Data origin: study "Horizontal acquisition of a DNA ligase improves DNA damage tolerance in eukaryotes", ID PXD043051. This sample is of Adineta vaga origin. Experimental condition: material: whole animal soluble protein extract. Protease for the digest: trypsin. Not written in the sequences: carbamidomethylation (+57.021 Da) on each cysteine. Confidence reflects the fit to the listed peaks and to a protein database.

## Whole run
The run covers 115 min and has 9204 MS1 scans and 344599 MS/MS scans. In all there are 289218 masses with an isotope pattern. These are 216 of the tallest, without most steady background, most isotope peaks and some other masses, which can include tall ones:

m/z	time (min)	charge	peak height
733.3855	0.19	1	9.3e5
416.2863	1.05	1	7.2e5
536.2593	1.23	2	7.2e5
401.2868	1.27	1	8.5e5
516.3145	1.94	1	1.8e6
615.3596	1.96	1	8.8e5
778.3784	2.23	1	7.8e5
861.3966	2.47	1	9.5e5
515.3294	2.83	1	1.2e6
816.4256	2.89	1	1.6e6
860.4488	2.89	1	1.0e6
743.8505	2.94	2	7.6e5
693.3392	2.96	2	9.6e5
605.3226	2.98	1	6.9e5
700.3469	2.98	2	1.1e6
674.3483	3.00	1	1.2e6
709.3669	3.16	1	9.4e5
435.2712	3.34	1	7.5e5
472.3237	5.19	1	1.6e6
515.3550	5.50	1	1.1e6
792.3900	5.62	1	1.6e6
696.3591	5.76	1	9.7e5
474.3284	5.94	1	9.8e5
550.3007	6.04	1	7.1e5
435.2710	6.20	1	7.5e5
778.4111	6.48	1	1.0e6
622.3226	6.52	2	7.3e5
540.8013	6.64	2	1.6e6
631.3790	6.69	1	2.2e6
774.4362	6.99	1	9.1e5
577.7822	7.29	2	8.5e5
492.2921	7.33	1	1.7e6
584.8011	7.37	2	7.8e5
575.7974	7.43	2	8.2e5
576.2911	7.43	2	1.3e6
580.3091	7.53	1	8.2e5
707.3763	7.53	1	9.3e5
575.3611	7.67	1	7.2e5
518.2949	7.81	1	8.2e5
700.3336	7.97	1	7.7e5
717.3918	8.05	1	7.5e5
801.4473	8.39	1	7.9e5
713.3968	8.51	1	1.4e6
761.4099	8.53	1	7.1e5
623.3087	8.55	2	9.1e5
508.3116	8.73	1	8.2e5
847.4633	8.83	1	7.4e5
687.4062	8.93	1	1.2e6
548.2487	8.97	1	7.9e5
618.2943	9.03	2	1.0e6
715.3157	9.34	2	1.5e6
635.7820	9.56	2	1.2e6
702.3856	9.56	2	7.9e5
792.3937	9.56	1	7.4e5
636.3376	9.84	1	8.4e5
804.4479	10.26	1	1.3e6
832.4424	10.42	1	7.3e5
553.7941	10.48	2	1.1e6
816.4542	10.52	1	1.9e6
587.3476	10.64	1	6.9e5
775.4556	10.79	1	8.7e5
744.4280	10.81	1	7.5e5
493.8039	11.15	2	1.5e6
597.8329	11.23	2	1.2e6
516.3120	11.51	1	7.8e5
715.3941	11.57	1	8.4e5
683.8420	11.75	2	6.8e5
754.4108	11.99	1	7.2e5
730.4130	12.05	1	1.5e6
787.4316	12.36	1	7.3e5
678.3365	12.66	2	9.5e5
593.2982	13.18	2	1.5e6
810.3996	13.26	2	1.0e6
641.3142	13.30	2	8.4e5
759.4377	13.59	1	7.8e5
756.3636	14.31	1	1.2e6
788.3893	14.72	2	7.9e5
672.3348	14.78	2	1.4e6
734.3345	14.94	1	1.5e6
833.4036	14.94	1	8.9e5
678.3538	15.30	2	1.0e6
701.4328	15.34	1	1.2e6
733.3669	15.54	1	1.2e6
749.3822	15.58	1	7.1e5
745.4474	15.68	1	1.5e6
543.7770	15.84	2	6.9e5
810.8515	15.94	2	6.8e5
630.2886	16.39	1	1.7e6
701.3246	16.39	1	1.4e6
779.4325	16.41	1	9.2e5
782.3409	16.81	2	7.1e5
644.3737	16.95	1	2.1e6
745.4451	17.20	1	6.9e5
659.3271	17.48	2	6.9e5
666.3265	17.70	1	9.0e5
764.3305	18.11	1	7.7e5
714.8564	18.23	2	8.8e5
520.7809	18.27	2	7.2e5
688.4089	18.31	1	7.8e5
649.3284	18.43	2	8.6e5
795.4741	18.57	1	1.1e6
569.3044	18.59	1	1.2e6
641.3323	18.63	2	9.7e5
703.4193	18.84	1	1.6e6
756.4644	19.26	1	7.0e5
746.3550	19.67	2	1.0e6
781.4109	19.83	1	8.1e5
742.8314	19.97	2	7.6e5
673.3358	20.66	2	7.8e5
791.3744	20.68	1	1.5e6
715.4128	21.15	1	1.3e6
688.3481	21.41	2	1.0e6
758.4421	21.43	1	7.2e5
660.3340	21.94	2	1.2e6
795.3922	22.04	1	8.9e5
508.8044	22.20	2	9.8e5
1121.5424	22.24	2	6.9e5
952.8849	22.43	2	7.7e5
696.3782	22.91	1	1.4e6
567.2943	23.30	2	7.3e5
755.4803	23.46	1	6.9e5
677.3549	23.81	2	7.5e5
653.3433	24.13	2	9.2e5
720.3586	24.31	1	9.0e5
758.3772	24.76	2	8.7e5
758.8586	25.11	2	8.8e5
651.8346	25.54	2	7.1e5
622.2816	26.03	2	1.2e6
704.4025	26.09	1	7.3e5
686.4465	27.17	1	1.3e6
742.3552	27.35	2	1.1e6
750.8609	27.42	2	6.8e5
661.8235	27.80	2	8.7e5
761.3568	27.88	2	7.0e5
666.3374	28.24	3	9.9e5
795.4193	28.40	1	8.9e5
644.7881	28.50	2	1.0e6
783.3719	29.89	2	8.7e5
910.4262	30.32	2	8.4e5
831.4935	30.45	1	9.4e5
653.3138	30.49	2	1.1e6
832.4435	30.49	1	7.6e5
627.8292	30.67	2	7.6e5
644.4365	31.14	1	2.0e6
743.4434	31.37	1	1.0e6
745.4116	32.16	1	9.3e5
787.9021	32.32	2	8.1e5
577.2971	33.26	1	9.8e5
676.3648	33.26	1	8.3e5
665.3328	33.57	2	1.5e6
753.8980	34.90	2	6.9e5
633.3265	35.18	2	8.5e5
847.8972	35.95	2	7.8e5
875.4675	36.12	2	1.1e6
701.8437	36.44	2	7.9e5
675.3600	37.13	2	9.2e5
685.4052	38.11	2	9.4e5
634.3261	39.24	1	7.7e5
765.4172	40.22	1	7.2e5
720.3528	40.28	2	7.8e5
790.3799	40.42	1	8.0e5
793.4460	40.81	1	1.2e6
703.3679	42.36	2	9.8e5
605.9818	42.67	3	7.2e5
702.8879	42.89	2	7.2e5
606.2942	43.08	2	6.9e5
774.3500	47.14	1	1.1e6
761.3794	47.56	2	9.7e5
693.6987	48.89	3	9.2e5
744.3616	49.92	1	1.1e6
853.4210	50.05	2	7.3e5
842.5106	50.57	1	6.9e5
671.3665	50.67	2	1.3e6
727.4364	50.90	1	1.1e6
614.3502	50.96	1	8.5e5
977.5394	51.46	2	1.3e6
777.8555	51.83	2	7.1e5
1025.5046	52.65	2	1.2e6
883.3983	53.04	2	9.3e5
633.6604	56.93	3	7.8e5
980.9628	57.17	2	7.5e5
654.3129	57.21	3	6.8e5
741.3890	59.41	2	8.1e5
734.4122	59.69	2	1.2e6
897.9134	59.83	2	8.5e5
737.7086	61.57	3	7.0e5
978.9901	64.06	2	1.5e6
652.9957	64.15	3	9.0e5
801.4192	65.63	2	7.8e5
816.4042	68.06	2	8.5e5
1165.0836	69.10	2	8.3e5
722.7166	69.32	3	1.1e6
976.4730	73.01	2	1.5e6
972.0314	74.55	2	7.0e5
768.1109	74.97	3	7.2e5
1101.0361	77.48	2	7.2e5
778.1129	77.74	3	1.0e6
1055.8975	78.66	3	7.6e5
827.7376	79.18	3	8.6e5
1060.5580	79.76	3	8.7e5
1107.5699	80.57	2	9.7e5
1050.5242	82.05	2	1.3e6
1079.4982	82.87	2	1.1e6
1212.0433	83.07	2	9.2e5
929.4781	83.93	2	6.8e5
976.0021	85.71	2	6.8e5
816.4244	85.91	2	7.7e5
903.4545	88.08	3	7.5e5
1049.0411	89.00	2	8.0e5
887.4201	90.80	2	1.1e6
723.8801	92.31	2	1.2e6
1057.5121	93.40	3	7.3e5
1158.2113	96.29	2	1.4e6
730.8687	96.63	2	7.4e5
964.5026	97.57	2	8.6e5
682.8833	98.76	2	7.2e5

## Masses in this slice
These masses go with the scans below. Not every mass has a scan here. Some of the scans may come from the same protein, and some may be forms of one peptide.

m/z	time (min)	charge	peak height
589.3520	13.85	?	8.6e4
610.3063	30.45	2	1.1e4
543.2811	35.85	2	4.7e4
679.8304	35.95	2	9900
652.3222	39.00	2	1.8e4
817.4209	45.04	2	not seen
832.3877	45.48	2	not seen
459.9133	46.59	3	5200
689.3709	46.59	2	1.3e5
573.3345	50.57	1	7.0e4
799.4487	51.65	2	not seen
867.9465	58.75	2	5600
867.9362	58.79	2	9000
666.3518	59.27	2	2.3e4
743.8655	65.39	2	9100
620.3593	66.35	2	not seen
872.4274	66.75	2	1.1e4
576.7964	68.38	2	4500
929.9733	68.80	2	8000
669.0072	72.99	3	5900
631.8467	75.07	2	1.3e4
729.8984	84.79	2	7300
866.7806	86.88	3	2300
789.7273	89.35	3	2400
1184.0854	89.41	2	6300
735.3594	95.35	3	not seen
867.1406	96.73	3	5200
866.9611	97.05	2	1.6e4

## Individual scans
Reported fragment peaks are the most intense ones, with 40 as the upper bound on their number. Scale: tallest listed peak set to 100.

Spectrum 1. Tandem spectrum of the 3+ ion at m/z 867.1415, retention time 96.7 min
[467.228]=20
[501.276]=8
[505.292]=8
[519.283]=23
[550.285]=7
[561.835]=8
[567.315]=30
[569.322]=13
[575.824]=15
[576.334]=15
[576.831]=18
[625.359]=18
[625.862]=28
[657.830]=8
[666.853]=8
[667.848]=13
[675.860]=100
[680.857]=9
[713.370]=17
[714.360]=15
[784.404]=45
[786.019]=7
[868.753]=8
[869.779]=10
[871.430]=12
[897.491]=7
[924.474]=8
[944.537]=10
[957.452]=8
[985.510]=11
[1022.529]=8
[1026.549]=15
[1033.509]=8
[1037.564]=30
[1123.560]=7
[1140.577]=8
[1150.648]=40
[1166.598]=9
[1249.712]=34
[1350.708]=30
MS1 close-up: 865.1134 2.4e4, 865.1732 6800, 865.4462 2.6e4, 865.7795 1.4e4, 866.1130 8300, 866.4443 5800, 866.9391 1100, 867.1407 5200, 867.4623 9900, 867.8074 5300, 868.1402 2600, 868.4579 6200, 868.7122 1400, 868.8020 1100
Candidates:
1. ELEARPDLLLVPIDQLAFVYER, probability 90%
Source protein: TFIIS N-terminal domain-containing protein (KXQ929_LOCUS7613, A0A818RAR1, Adineta steineri)
Peak annotations: 467.23 is y3 | 713.37 is y5 | 784.40 is y6 | 897.49 is y7 | 1140.58 is y9 | 1350.71 is y11 | 675.86 is y11(2+) | 924.47 is b8 | 1037.56 is b9 | 519.28 is b9(2+) | 1150.65 is b10 | 575.82 is b10(2+) | 1249.71 is b11 | 625.36 is b11(2+) | 1123.56 is y9-NH3 | 666.85 is y11-H2O(2+) | 567.32 is b10-NH3(2+)

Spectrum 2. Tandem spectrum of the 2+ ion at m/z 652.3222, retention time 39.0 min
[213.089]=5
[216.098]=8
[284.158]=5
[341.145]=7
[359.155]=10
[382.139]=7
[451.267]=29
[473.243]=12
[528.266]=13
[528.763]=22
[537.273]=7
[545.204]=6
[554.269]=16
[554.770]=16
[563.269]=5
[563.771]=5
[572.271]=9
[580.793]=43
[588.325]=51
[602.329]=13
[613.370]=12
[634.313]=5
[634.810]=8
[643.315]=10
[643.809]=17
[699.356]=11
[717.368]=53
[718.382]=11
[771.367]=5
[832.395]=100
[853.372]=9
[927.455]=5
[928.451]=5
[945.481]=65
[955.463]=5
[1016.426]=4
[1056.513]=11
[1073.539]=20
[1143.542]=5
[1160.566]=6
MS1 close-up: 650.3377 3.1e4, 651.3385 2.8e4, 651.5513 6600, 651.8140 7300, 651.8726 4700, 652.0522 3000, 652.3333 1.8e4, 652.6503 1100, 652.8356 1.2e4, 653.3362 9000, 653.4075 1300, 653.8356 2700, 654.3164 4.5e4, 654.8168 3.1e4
Candidates:
1. T(fo)TQLDEHYIR, probability 35%
2. TT(fo)QLDEHYIR, probability 35%
3. (fo)-TTQLDEHYIR, probability 15%
These differ only in where the modification sits.
Source protein: a variant or close relative of Uncharacterized protein (EDS130_LOCUS16430, A0A813Z7C1, Adineta ricciae)
Peak annotations (first sequence): 451.27 is y3 | 588.33 is y4 | 717.37 is y5 | 832.40 is y6 | 945.48 is y7 | 473.24 is y7(2+) | 1073.54 is y8 | 537.27 is y8(2+) | 359.16 is b3 | 853.37 is b7 | 1016.43 is b8 | 699.36 is y5-H2O | 928.45 is y7-NH3 | 1056.51 is y8-NH3 | 528.27 is y8-H2O(2+) | 528.76 is y8-NH3(2+) | 213.09 is b2-H2O | 341.15 is b3-H2O | 643.32 is p-H2O(2+) | 643.81 is p-NH3(2+)

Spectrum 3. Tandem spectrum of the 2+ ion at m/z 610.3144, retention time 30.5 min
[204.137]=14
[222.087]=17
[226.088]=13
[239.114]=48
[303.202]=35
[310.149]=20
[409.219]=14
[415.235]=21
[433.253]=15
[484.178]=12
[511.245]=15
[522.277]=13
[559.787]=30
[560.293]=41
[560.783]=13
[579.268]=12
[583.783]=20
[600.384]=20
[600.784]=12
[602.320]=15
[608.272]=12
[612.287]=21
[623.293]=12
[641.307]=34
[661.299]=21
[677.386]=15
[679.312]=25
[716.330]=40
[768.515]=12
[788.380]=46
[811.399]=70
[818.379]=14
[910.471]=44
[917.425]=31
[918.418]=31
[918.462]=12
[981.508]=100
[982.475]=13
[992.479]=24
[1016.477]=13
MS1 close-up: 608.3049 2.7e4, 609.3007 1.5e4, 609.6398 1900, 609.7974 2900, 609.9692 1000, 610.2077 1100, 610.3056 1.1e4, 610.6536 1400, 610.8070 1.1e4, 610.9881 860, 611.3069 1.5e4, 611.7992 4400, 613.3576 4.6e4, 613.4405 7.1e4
Candidates:
1. THAVTMFEVGK, probability 99%
Source protein: Uncharacterized protein (EDS130_LOCUS16430, A0A813Z7C1, Adineta ricciae)
Peak annotations: 204.14 is y2 | 303.20 is y3 | 811.40 is y7 | 910.47 is y8 | 981.51 is y9 | 559.79 is y10(2+) | 239.11 is b2 | 310.15 is b3 | 409.22 is b4 | 641.31 is b6 | 788.38 is b7 | 917.43 is b8 | 1016.48 is b9 | 623.29 is b6-H2O | 560.29 is y10(2+) M+1

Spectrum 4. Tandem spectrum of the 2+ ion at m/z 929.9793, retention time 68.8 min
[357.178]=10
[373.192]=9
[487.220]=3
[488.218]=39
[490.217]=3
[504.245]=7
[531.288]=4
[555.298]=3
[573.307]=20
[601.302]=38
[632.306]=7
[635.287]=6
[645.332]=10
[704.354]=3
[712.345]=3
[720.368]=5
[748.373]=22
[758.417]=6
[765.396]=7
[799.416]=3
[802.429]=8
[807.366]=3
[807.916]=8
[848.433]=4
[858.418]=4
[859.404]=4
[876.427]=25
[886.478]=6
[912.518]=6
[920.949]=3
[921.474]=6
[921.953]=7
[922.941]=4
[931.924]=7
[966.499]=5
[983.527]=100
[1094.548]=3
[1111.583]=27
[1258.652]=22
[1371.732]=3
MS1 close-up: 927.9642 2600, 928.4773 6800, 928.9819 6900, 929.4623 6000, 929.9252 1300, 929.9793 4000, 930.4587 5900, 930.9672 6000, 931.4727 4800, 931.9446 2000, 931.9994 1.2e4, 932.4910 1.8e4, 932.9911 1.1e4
Candidates:
1. MIQDIFQPQLNNE(me)VR, probability 80%
2. MIQDIFQPQLNNEVR(me), probability 5%
3. another sequence or form, probability 15%
These differ only in where the modification sits.
Source protein: Uncharacterized protein (EDS130_LOCUS16430, A0A813Z7C1, Adineta ricciae)
Peak annotations (first sequence): 531.29 is y4 | 645.33 is y5 | 758.42 is y6 | 886.48 is y7 | 983.53 is y8 | 1111.58 is y9 | 1258.65 is y10 | 1371.73 is y11 | 807.92 is y13(2+) | 373.19 is b3 | 488.22 is b4 | 601.30 is b5 | 748.37 is b6 | 876.43 is b7 | 966.50 is y8-NH3 | 1094.55 is y9-NH3 | 858.42 is b7-H2O | 859.40 is b7-NH3 | 573.31 is a5 | 848.43 is a7 | 921.47 is p-NH3(2+) | 357.18 is internal IQD | 504.25 is internal QDIF

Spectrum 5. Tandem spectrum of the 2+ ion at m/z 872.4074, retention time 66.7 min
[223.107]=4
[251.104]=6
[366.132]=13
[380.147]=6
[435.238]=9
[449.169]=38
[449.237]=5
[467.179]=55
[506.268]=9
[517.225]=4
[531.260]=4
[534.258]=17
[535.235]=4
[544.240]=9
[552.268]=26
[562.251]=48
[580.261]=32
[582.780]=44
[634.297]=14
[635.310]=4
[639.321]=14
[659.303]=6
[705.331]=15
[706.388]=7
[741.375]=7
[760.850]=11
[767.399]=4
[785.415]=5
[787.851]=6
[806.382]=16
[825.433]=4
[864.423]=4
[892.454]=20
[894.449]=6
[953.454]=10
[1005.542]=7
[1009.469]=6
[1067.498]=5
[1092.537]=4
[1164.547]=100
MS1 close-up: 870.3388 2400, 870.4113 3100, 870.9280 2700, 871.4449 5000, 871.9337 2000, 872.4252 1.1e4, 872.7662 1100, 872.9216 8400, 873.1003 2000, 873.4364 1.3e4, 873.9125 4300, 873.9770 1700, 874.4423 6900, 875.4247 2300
Candidates:
1. SYDTLPNFTAADCLR, probability 99%
Source protein: Uncharacterized protein (EDS130_LOCUS16430, A0A813Z7C1, Adineta ricciae)
Peak annotations: 634.30 is y5 | 705.33 is y6 | 806.38 is y7 | 953.45 is y8 | 1067.50 is y9 | 534.26 is y9(2+) | 1164.55 is y10 | 582.78 is y10(2+) | 639.32 is y11(2+) | 251.10 is b2 | 366.13 is b3 | 467.18 is b4 | 580.26 is b5 | 449.17 is b4-H2O | 562.25 is b5-H2O | 659.30 is b6-H2O | 223.11 is a2 | 552.27 is a5 | 380.15 is internal YDT | 531.26 is internal PNFTA
Further peaks fit a co-eluting peptide: VYFNSQIADSIAPYR, 2+, precursor 872.44. Ions: 435.24 is y3 | 706.39 is y6 | 892.45 is y8 | 1005.54 is y9

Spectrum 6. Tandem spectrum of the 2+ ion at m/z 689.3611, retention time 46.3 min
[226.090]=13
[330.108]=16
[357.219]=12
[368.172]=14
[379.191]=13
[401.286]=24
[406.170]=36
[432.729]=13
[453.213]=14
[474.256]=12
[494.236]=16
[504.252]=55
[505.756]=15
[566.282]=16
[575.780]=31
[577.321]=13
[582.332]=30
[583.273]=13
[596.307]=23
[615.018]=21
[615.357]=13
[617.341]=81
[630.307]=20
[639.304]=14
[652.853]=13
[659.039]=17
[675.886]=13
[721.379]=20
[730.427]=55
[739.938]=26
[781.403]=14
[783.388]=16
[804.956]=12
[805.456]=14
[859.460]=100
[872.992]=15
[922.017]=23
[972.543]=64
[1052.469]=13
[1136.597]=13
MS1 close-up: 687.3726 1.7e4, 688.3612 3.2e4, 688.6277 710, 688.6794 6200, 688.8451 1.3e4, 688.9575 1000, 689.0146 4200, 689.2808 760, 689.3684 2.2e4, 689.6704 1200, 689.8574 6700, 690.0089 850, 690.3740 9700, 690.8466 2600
Candidates:
1. NQYIELINQSR, probability 99%
Source protein: Uncharacterized protein (EDS130_LOCUS16430, A0A813Z7C1, Adineta ricciae)
Peak annotations: 504.25 is y4 | 617.34 is y5 | 730.43 is y6 | 859.46 is y7 | 972.54 is y8 | 406.17 is b3

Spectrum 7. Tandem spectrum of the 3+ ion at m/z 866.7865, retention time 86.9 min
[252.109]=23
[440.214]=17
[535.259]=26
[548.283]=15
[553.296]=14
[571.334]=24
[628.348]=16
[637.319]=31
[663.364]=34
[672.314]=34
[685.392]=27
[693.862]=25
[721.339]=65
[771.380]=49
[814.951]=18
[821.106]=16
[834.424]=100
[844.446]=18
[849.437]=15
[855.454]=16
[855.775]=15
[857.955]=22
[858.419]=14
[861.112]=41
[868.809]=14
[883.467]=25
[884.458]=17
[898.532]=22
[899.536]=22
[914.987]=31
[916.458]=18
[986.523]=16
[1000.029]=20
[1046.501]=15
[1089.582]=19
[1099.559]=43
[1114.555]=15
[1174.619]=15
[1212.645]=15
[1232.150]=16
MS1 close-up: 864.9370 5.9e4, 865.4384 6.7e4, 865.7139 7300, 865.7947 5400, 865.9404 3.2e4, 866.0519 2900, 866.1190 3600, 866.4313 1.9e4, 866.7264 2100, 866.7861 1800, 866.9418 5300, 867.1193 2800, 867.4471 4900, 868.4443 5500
Candidates:
1. HNGINGQLPNLDLINTIVHLCDK, probability 90%
Source protein: Glycosylphosphatidylinositol anchor attachment 1 protein (EDS130_LOCUS14891, A0A813Z641, Adineta ricciae)
Peak annotations: 535.26 is y4 | 672.31 is y5 | 771.38 is y6 | 884.46 is y7 | 1099.56 is y9 | 1212.65 is y10 | 663.36 is y11(2+) | 821.11 is y22(3+) | 252.11 is b2 | 721.34 is b7 | 834.42 is b8 | 637.32 is b12(2+) | 693.86 is b13(2+) | 857.96 is b16(2+) | 849.44 is b16-NH3(2+) | 861.11 is p-NH3(3+) | 440.21 is internal PNLD | 553.30 is internal PNLDL

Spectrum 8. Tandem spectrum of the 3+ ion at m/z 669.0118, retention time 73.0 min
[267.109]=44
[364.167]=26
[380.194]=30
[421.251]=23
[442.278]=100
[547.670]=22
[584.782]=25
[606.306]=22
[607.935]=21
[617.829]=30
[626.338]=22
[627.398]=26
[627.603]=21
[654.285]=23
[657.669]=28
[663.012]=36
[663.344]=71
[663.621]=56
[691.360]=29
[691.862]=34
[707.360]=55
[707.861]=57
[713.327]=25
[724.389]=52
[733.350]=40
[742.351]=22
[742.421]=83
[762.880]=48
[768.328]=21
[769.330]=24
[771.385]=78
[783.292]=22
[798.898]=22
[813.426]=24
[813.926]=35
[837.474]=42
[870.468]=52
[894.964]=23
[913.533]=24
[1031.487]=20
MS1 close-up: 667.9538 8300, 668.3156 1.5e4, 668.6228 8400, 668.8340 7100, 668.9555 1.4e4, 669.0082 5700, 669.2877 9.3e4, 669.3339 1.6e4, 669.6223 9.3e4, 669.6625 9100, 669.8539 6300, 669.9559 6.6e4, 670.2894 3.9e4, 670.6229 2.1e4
Candidates: unidentified

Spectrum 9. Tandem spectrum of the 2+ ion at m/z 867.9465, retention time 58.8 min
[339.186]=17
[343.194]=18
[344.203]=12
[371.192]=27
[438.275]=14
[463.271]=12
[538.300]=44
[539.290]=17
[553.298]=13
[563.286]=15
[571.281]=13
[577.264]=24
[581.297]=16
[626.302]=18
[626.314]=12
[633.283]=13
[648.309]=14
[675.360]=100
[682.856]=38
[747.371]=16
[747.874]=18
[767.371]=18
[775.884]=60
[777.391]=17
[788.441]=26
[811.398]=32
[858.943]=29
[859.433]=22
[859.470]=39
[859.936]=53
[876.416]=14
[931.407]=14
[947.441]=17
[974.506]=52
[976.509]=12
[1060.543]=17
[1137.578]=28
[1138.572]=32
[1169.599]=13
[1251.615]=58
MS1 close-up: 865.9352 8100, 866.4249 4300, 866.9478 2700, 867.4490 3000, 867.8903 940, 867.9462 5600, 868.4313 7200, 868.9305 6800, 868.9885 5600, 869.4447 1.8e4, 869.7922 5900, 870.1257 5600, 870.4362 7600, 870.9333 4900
Candidates: unknown

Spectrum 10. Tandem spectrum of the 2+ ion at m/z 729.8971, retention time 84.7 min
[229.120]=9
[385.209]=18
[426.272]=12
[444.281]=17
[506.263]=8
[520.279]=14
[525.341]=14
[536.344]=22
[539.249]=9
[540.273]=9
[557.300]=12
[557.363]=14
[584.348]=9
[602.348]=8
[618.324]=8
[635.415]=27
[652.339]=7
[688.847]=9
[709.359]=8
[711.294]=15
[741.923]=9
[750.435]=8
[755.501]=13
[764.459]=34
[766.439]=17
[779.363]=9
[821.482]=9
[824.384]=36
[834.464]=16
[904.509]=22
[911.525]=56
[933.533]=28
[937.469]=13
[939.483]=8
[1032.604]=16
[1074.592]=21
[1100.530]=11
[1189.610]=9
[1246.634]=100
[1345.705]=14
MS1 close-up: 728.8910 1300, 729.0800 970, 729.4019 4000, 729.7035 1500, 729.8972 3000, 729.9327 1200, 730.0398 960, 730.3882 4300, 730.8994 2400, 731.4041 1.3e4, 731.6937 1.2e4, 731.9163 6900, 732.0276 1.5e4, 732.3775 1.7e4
Candidates:
1. IVGDYFEVLLYK, probability 99%
Source protein: Uncharacterized protein (EDS130_LOCUS16430, A0A813Z7C1, Adineta ricciae)
Peak annotations: 536.34 is y4 | 635.42 is y5 | 764.46 is y6 | 911.53 is y7 | 1074.59 is y8 | 1189.61 is y9 | 1246.63 is y10 | 1345.71 is y11 | 385.21 is b4 | 824.38 is b7 | 229.12 is internal EV | 539.25 is internal YFEV

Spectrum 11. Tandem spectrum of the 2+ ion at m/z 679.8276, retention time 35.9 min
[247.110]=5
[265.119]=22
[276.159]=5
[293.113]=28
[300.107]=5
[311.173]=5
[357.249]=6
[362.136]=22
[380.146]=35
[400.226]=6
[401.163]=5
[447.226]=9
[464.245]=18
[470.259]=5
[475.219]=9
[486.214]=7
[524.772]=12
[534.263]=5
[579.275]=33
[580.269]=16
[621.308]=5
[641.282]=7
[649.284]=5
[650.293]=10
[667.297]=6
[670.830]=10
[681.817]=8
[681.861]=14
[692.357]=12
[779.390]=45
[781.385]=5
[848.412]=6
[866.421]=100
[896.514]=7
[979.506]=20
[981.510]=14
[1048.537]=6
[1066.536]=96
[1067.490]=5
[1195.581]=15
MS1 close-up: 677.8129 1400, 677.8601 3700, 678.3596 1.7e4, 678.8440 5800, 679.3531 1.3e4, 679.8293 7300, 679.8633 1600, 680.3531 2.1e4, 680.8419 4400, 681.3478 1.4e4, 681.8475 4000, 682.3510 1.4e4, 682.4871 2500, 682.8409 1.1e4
Candidates:
1. YESLSSLDSTTR, probability 99%
Source protein: Uncharacterized protein (EDS130_LOCUS16430, A0A813Z7C1, Adineta ricciae)
Peak annotations: 464.25 is y4 | 579.28 is y5 | 692.36 is y6 | 779.39 is y7 | 866.42 is y8 | 979.51 is y9 | 1066.54 is y10 | 1195.58 is y11 | 293.11 is b2 | 380.15 is b3 | 580.27 is b5 | 667.30 is b6 | 447.23 is y4-NH3 | 848.41 is y8-H2O | 1048.54 is y10-H2O | 524.77 is y10-H2O(2+) | 362.14 is b3-H2O | 475.22 is b4-H2O | 649.28 is b6-H2O | 265.12 is a2 | 670.83 is p-H2O(2+)

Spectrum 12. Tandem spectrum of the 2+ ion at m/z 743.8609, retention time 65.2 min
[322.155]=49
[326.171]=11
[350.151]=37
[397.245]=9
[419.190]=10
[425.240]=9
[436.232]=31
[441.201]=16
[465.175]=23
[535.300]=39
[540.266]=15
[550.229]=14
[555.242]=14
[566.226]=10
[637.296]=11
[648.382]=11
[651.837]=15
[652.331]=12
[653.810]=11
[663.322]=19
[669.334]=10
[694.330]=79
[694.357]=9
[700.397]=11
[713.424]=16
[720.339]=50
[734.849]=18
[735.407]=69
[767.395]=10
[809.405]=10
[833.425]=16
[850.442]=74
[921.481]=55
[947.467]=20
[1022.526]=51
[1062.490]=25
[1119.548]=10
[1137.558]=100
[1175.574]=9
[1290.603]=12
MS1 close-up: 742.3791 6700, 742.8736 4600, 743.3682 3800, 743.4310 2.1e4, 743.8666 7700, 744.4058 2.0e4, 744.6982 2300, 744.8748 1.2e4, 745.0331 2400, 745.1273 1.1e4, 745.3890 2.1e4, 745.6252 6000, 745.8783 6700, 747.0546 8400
Candidates:
1. YWDTADSIVFNR, probability 90%
Source protein: Uncharacterized protein (EDS130_LOCUS16430, A0A813Z7C1, Adineta ricciae)
Peak annotations: 436.23 is y3 | 535.30 is y4 | 648.38 is y5 | 735.41 is y6 | 850.44 is y7 | 921.48 is y8 | 1022.53 is y9 | 1137.56 is y10 | 350.15 is b2 | 465.18 is b3 | 566.23 is b4 | 833.43 is y7-NH3 | 1119.55 is y10-H2O | 653.81 is y11-NH3(2+) | 322.16 is a2 | 734.85 is p-H2O(2+)

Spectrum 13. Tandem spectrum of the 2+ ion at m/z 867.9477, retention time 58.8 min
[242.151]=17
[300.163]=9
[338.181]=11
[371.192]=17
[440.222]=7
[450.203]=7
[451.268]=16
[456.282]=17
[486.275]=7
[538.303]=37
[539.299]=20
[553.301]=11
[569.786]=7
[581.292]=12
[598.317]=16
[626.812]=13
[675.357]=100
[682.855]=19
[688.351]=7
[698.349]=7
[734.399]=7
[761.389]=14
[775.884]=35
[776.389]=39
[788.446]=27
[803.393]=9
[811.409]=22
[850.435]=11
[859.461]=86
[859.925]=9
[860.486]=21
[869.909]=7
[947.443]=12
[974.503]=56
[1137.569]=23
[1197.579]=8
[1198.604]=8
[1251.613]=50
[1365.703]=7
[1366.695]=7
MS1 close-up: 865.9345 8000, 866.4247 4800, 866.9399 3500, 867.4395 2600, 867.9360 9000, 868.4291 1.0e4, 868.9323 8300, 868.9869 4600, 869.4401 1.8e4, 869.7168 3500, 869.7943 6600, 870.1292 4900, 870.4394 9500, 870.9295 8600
Candidates: not identified

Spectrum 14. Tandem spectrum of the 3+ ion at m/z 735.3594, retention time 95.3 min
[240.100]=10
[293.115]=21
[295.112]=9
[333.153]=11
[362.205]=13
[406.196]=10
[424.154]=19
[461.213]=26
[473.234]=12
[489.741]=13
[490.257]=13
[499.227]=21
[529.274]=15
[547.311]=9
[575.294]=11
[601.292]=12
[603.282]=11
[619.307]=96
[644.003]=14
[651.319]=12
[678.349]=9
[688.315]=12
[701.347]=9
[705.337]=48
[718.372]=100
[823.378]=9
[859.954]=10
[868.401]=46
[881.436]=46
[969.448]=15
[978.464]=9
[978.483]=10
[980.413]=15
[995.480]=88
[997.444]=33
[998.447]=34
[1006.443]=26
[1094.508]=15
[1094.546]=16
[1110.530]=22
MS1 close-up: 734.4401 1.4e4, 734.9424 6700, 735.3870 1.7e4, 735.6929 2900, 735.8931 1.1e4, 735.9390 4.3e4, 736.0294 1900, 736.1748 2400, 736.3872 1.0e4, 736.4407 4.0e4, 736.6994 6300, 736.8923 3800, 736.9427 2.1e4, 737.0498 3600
Candidates:
1. FGQQLMYELVNYVEQQSK, probability 99%
Source protein: Beta-Casp domain-containing protein (EDS130_LOCUS150, A0A813MDR9, Adineta ricciae)
Peak annotations: 362.21 is y3 | 490.26 is y4 | 619.31 is y5 | 718.37 is y6 | 881.44 is y7 | 995.48 is y8 | 1094.55 is y9 | 333.15 is b3 | 461.21 is b4 | 705.34 is b6 | 868.40 is b7 | 997.44 is b8 | 1110.53 is b9 | 473.23 is y4-NH3 | 601.29 is y5-H2O | 701.35 is y6-NH3 | 688.32 is b6-NH3 | 980.41 is b8-NH3 | 969.45 is a8 | 293.12 is internal YE | 295.11 is internal MY | 406.20 is internal YEL | 424.15 is internal MYE | 998.45 is b8 M+1

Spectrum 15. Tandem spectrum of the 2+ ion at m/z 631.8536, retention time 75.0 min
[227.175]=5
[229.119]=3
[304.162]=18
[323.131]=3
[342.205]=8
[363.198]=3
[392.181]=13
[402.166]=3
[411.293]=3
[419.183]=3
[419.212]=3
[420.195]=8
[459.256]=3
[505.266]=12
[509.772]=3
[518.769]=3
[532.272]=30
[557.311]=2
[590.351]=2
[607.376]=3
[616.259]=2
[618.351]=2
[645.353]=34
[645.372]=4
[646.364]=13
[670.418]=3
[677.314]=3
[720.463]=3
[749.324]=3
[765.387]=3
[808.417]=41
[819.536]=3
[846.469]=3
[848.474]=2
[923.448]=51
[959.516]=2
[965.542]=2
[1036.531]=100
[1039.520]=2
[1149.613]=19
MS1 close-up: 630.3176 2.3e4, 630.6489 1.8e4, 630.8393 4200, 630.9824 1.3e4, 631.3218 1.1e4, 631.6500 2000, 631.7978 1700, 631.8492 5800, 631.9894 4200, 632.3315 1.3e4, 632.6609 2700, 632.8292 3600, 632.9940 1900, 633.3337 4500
Candidates:
1. LIIDYLIDER, probability 99%
Source protein: Uncharacterized protein (EDS130_LOCUS16430, A0A813Z7C1, Adineta ricciae)
Peak annotations: 304.16 is y2 | 419.18 is y3 | 532.27 is y4 | 645.35 is y5 | 808.42 is y6 | 923.45 is y7 | 1036.53 is y8 | 518.77 is y8(2+) | 1149.61 is y9 | 227.18 is b2 | 618.35 is b5 | 402.17 is y3-NH3 | 590.35 is a5 | 229.12 is internal ID | 392.18 is internal IDY | 505.27 is internal IIDY

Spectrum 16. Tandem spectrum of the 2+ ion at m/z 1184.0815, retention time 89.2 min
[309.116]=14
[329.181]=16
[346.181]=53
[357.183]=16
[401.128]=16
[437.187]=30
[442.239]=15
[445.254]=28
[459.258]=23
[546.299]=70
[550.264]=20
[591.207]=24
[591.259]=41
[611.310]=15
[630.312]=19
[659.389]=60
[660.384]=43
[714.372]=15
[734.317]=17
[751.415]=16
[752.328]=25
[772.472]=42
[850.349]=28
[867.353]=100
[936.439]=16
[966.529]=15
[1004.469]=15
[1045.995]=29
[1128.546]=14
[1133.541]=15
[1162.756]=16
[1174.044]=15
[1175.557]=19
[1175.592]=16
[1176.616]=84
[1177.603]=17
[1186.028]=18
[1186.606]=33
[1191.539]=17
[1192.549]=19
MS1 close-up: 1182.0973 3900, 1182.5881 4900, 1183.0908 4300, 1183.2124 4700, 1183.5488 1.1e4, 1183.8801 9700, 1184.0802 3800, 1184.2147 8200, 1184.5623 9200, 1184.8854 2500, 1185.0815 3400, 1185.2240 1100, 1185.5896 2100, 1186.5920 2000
Candidates:
1. LYCLSDDPNLPCFILTVNGR, probability 99%
Source protein: Beta-Casp domain-containing protein (EDS130_LOCUS150, A0A813MDR9, Adineta ricciae)
Peak annotations: 346.18 is y3 | 445.25 is y4 | 546.30 is y5 | 659.39 is y6 | 772.47 is y7 | 1176.62 is y10 | 1046.00 is y18(2+) | 437.19 is b3 | 550.26 is b4 | 752.33 is b6 | 867.35 is b7 | 1191.54 is b10 | 734.32 is b6-H2O | 1175.56 is p-NH3(2+) | 1192.55 is b10 M+1

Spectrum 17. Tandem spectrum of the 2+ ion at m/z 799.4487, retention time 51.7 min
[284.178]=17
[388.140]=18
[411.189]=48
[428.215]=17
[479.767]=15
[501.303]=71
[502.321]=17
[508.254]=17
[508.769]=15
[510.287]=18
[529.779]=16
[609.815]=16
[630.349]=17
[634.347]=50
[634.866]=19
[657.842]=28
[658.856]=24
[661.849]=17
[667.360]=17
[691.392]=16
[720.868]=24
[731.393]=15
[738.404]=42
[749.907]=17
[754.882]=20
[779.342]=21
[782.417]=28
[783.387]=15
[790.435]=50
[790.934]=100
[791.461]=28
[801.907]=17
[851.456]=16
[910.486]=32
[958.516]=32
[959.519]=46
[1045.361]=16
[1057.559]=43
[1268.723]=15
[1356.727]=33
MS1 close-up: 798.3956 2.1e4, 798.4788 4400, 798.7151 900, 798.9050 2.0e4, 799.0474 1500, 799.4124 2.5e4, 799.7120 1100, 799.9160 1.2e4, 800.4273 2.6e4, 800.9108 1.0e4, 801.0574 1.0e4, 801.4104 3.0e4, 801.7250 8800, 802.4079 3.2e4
Candidates: unknown

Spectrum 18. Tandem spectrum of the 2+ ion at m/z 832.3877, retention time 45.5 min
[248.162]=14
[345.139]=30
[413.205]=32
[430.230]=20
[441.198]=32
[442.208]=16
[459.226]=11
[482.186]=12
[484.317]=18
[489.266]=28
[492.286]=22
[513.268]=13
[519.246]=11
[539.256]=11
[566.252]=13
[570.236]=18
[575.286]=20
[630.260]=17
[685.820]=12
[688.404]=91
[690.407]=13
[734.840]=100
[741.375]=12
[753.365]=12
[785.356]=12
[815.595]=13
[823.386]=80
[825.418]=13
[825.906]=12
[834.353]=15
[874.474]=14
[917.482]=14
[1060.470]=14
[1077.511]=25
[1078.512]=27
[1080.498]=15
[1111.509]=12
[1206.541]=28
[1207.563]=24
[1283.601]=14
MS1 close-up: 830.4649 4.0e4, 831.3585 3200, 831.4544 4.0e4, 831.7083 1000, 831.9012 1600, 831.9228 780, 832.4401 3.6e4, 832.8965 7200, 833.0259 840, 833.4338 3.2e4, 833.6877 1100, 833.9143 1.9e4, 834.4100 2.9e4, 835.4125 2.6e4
Candidates:
1. QTDIECNDPVLMTK, probability 99%
Source protein: Beta-Casp domain-containing protein (EDS130_LOCUS150, A0A813MDR9, Adineta ricciae)
Peak annotations: 248.16 is y2 | 492.29 is y4 | 688.40 is y6 | 917.48 is y8 | 1077.51 is y9 | 539.26 is y9(2+) | 1206.54 is y10 | 345.14 is b3 | 1060.47 is y9-NH3 | 441.20 is b4-NH3 | 570.24 is b5-NH3 | 823.39 is p-H2O(2+) | 1078.51 is y9 M+1

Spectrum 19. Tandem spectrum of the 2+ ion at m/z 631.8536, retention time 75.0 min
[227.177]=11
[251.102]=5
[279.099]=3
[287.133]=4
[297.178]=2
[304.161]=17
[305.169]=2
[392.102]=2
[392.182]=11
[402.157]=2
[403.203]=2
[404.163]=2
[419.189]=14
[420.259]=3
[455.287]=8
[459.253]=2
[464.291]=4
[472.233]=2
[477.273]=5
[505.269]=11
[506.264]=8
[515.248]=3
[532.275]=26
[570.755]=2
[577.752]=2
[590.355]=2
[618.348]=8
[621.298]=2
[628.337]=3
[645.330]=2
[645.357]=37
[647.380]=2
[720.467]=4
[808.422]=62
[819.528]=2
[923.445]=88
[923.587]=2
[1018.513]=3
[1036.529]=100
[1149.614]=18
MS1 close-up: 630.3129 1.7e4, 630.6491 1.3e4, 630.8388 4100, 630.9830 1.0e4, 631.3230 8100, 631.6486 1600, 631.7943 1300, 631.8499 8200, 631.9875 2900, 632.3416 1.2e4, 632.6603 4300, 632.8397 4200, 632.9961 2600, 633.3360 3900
The same precursor as scan 15 and at about the same time. Shared peaks include that scan's y2, y3, y4, y5, y6, y7, y8 and y9.
Candidates:
1. LIIDYLIDER, probability 99%
Source protein: Uncharacterized protein (EDS130_LOCUS16430, A0A813Z7C1, Adineta ricciae)
Peak annotations: 304.16 is y2 | 419.19 is y3 | 532.28 is y4 | 645.36 is y5 | 808.42 is y6 | 923.45 is y7 | 1036.53 is y8 | 1149.61 is y9 | 227.18 is b2 | 455.29 is b4 | 618.35 is b5 | 287.13 is y2-NH3 | 402.16 is y3-NH3 | 515.25 is y4-NH3 | 628.34 is y5-NH3 | 1018.51 is y8-H2O | 590.36 is a5 | 251.10 is internal DY-CO | 279.10 is internal DY | 392.18 is internal IDY | 505.27 is internal IIDY

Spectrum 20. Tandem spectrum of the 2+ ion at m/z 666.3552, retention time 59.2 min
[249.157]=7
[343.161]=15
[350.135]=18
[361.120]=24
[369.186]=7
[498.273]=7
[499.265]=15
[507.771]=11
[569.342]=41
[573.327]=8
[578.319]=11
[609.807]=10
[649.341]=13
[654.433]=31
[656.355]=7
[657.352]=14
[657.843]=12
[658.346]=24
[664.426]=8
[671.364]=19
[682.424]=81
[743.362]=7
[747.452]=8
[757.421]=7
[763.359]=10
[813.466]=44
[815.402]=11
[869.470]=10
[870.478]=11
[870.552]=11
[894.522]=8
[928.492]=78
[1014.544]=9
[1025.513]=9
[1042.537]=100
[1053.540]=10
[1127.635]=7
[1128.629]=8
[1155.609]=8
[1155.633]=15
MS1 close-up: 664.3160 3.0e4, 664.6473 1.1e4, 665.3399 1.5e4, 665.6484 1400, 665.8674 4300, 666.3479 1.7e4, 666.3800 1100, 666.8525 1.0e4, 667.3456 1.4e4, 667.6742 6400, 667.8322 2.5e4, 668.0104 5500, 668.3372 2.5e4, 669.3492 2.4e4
Candidates:
1. IRDALLMDNIGT, probability 99%
Source protein: Beta-Casp domain-containing protein (EDS130_LOCUS150, A0A813MDR9, Adineta ricciae)
Peak annotations: 763.36 is y7 | 609.81 is y11(2+) | 569.34 is b5 | 682.42 is b6 | 813.47 is b7 | 928.49 is b8 | 1042.54 is b9 | 1155.61 is b10 | 578.32 is b10(2+) | 664.43 is b6-H2O | 1025.51 is b9-NH3 | 654.43 is a6 | 1014.54 is a9 | 657.35 is p-H2O(2+) | 657.84 is p-NH3(2+) | 343.16 is internal DNI | 361.12 is internal MDN

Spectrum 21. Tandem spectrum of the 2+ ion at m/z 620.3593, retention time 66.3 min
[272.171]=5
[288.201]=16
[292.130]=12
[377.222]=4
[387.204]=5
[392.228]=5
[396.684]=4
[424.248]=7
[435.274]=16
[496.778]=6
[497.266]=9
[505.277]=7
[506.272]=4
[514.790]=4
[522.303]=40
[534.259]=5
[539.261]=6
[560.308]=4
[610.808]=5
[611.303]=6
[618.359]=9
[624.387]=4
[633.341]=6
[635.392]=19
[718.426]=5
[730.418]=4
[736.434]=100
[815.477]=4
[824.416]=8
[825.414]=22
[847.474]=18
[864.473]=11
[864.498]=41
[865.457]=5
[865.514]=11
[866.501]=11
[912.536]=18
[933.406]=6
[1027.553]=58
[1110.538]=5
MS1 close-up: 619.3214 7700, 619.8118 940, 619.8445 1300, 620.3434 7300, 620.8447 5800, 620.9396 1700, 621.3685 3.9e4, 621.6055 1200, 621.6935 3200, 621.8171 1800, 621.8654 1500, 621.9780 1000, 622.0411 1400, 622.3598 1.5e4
Candidates:
1. VLYQTISFLR, probability 99%
Source protein: Uncharacterized protein (EDS130_LOCUS16430, A0A813Z7C1, Adineta ricciae)
Peak annotations: 288.20 is y2 | 435.27 is y3 | 522.30 is y4 | 635.39 is y5 | 736.43 is y6 | 864.50 is y7 | 1027.55 is y8 | 718.43 is b6 | 505.28 is y4-NH3 | 618.36 is y5-NH3 | 847.47 is y7-NH3 | 292.13 is internal YQ

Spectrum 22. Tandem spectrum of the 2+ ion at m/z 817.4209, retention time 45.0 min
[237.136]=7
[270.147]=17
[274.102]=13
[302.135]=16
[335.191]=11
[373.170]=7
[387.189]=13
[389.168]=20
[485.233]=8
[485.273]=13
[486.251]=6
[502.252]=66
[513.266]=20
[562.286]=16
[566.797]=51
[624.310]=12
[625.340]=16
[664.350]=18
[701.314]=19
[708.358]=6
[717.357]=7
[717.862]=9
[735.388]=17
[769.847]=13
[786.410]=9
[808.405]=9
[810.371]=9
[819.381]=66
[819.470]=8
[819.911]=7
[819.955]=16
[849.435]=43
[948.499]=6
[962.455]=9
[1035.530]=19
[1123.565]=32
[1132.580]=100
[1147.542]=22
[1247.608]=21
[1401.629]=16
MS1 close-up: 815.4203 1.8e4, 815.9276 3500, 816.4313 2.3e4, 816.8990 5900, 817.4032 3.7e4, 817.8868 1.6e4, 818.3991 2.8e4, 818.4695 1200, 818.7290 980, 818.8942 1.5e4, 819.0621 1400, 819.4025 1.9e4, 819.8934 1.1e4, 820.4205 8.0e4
Candidates:
1. LSSVDPSVNASELTSK, probability 99%
Source protein: Beta-Casp domain-containing protein (EDS130_LOCUS150, A0A813MDR9, Adineta ricciae)
Peak annotations: 335.19 is y3 | 664.35 is y6 | 735.39 is y7 | 849.44 is y8 | 948.50 is y9 | 1035.53 is y10 | 1132.58 is y11 | 566.80 is y11(2+) | 1247.61 is y12 | 624.31 is y12(2+) | 717.36 is y14(2+) | 502.25 is b5 | 708.36 is y14-H2O(2+) | 270.15 is b3-H2O | 808.41 is p-H2O(2+) | 389.17 is internal SSVD | 717.86 is y14(2+) M+1
Further peaks fit a co-eluting peptide: VSDAIGQACDEVIAGK, 2+, precursor 816.90. Ions: 302.14 is b3 | 373.17 is b4 | 962.46 is y9 | 1147.54 is y11

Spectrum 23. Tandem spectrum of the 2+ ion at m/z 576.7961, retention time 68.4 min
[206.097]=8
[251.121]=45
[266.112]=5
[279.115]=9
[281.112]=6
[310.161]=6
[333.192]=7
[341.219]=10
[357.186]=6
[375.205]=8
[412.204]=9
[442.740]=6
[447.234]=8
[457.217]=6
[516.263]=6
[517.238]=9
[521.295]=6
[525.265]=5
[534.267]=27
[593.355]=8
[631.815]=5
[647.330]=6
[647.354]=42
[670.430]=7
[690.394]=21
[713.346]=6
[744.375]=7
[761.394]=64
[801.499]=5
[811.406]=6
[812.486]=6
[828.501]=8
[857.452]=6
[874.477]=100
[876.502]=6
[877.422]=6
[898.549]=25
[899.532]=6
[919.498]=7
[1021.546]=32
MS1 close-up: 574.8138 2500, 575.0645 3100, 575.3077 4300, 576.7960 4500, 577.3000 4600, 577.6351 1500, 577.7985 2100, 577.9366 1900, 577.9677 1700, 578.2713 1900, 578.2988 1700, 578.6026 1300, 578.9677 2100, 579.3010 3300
Candidates:
1. MFLNLSNWK, probability 99%
Source protein: Uncharacterized protein (EDS130_LOCUS16430, A0A813Z7C1, Adineta ricciae)
Peak annotations: 333.19 is y2 | 447.23 is y3 | 534.27 is y4 | 647.35 is y5 | 761.39 is y6 | 874.48 is y7 | 1021.55 is y8 | 279.12 is b2 | 517.24 is y4-NH3 | 744.38 is y6-NH3 | 857.45 is y7-NH3 | 251.12 is a2 | 341.22 is internal LNL | 375.21 is internal FLN

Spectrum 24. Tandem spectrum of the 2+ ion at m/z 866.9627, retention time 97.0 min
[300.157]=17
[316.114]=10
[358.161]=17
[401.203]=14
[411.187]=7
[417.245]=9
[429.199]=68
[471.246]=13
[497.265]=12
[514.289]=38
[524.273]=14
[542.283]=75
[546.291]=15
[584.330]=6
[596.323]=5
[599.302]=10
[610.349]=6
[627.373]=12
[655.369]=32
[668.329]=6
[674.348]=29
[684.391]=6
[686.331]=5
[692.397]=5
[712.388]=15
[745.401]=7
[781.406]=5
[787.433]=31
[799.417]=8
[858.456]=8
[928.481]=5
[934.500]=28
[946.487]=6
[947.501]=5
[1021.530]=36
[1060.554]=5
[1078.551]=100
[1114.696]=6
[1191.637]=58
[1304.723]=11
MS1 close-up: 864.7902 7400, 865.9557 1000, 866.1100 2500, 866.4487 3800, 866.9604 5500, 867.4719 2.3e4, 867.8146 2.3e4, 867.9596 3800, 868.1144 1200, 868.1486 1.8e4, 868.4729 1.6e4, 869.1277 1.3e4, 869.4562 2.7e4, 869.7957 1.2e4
Candidates:
1. LADEILGSFLQELER, probability 99%
Source protein: Uncharacterized protein (EDS130_LOCUS16430, A0A813Z7C1, Adineta ricciae)
Peak annotations: 417.25 is y3 | 546.29 is y4 | 674.35 is y5 | 787.43 is y6 | 934.50 is y7 | 1021.53 is y8 | 1078.55 is y9 | 1191.64 is y10 | 596.32 is y10(2+) | 1304.72 is y11 | 300.16 is b3 | 429.20 is b4 | 542.28 is b5 | 655.37 is b6 | 712.39 is b7 | 799.42 is b8 | 946.49 is b9 | 1060.55 is y9-H2O | 411.19 is b4-H2O | 524.27 is b5-H2O | 781.41 is b8-H2O | 928.48 is b9-H2O | 401.20 is a4 | 514.29 is a5 | 627.37 is a6 | 684.39 is a7 | 858.46 is p-NH3(2+) | 316.11 is internal ADE | 358.16 is internal DEI | 471.25 is internal DEIL

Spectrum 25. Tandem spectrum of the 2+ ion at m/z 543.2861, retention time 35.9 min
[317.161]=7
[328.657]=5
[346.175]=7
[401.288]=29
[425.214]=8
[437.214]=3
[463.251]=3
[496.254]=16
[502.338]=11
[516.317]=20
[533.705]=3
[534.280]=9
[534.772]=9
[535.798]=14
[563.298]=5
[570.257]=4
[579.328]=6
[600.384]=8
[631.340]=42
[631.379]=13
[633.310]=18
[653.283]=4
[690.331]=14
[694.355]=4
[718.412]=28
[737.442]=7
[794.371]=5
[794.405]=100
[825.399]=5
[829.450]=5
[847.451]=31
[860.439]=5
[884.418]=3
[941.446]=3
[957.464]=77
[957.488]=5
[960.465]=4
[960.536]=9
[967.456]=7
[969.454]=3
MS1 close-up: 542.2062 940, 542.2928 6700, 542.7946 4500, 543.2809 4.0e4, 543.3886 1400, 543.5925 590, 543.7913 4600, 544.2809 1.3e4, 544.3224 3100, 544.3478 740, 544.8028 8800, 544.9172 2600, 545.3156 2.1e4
Candidates:
1. KYYDDLLR, probability 99%
Source protein: a variant or close relative of Uncharacterized protein (EDS130_LOCUS16430, A0A813Z7C1, Adineta ricciae)
Peak annotations: 401.29 is y3 | 516.32 is y4 | 631.34 is y5 | 794.41 is y6 | 957.46 is y7 | 570.26 is b4 | 437.21 is b3-H2O | 534.28 is p-H2O(2+) | 534.77 is p-NH3(2+)

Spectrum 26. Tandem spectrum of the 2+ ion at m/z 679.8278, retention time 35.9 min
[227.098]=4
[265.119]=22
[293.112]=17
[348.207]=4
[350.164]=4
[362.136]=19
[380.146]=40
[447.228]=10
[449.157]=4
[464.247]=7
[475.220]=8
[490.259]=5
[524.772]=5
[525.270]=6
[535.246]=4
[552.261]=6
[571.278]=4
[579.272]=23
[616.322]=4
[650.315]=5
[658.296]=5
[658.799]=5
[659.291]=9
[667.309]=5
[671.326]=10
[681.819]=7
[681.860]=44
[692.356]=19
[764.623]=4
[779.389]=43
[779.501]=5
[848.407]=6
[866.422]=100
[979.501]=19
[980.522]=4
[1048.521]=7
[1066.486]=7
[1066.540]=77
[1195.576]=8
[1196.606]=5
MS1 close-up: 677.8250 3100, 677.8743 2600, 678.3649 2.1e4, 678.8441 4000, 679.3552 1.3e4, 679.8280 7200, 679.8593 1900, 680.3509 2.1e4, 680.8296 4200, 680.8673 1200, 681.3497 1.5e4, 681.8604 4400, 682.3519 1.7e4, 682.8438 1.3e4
The same precursor as scan 11 and at about the same time. Shared peaks include scan 11's y4, y5, y6, y7, y8, y9, y10 and y11.
Candidates:
1. YESLSSLDSTTR, probability 99%
Source protein: Uncharacterized protein (EDS130_LOCUS16430, A0A813Z7C1, Adineta ricciae)
Peak annotations: 464.25 is y4 | 579.27 is y5 | 692.36 is y6 | 779.39 is y7 | 866.42 is y8 | 979.50 is y9 | 490.26 is y9(2+) | 1066.54 is y10 | 1195.58 is y11 | 293.11 is b2 | 380.15 is b3 | 848.41 is y8-H2O | 1048.52 is y10-H2O | 524.77 is y10-H2O(2+) | 362.14 is b3-H2O | 475.22 is b4-H2O | 265.12 is a2 | 525.27 is y10-H2O(2+) M+1

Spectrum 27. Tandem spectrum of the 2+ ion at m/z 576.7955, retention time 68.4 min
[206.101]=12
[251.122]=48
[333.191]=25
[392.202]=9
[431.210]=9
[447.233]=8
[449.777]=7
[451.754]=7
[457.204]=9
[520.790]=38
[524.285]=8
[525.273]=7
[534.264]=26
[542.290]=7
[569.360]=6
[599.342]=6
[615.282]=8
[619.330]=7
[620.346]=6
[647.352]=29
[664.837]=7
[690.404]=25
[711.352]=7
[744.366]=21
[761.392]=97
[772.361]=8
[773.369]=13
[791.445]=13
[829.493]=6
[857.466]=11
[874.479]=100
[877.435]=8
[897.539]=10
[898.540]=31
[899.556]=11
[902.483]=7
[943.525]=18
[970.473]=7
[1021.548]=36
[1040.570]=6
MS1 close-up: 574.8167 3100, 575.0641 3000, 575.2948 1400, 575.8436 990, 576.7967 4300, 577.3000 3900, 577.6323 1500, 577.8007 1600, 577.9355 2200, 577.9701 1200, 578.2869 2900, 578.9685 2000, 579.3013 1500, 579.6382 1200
Same precursor as scan 23 and at about the same time. Shared peaks include that scan's y2, y3, y4, y5, y6, y7 and y8.
Candidates:
1. MFLNLSNWK, probability 99%
Source protein: Uncharacterized protein (EDS130_LOCUS16430, A0A813Z7C1, Adineta ricciae)
Peak annotations: 333.19 is y2 | 447.23 is y3 | 534.26 is y4 | 647.35 is y5 | 761.39 is y6 | 874.48 is y7 | 1021.55 is y8 | 392.20 is b3 | 619.33 is b5 | 744.37 is y6-NH3 | 857.47 is y7-NH3 | 251.12 is a2

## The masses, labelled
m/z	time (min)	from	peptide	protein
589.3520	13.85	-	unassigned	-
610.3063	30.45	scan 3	THAVTMFEVGK	Uncharacterized protein (A0A813Z7C1)
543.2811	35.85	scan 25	KYYDDLLR	a variant or close relative of Uncharacterized protein (A0A813Z7C1)
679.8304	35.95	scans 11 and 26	YESLSSLDSTTR	Uncharacterized protein (A0A813Z7C1)
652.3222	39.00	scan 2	T(fo)TQLDEHYIR (site uncertain)	a variant or close relative of Uncharacterized protein (A0A813Z7C1)
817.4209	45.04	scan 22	LSSVDPSVNASELTSK	Beta-Casp domain-containing protein (A0A813MDR9)
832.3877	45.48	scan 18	QTDIECNDPVLMTK	Beta-Casp domain-containing protein (A0A813MDR9)
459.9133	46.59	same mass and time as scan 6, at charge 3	NQYIELINQSR	Uncharacterized protein (A0A813Z7C1)
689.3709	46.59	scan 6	NQYIELINQSR	Uncharacterized protein (A0A813Z7C1)
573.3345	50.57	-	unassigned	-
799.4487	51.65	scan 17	unassigned	-
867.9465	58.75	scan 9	unassigned	-
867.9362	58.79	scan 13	unassigned	-
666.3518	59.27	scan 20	IRDALLMDNIGT	Beta-Casp domain-containing protein (A0A813MDR9)
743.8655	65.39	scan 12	YWDTADSIVFNR	Uncharacterized protein (A0A813Z7C1)
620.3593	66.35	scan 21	VLYQTISFLR	Uncharacterized protein (A0A813Z7C1)
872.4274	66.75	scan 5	SYDTLPNFTAADCLR	Uncharacterized protein (A0A813Z7C1)
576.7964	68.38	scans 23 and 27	MFLNLSNWK	Uncharacterized protein (A0A813Z7C1)
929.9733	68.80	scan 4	MIQDIFQPQLNNE(me)VR (site uncertain)	Uncharacterized protein (A0A813Z7C1)
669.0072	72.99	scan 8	unassigned	-
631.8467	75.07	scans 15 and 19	LIIDYLIDER	Uncharacterized protein (A0A813Z7C1)
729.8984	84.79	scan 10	IVGDYFEVLLYK	Uncharacterized protein (A0A813Z7C1)
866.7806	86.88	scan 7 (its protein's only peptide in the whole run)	HNGINGQLPNLDLINTIVHLCDK	Glycosylphosphatidylinositol anchor attachment 1 protein (A0A813Z641) (rests on one peptide)
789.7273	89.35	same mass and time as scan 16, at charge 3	LYCLSDDPNLPCFILTVNGR	Beta-Casp domain-containing protein (A0A813MDR9)
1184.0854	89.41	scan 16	LYCLSDDPNLPCFILTVNGR	Beta-Casp domain-containing protein (A0A813MDR9)
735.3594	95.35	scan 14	FGQQLMYELVNYVEQQSK	Beta-Casp domain-containing protein (A0A813MDR9)
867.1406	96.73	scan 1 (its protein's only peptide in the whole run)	ELEARPDLLLVPIDQLAFVYER	TFIIS N-terminal domain-containing protein (A0A818RAR1) (rests on one peptide)
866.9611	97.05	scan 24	LADEILGSFLQELER	Uncharacterized protein (A0A813Z7C1)

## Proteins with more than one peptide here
- Scans 2, 3, 4, 5, 6, 10, 11, 12, 15, 19, 21, 23, 24, 25, 26 and 27: 13 peptides of Uncharacterized protein (EDS130_LOCUS16430, A0A813Z7C1, Adineta ricciae) or of its close relatives.
- Scans 14, 16, 18, 20 and 22: 5 peptides of Beta-Casp domain-containing protein (EDS130_LOCUS150, A0A813MDR9, Adineta ricciae). These scans cover residues 3-22, 139-156, 300-315 and 657-682 of its 683 residues.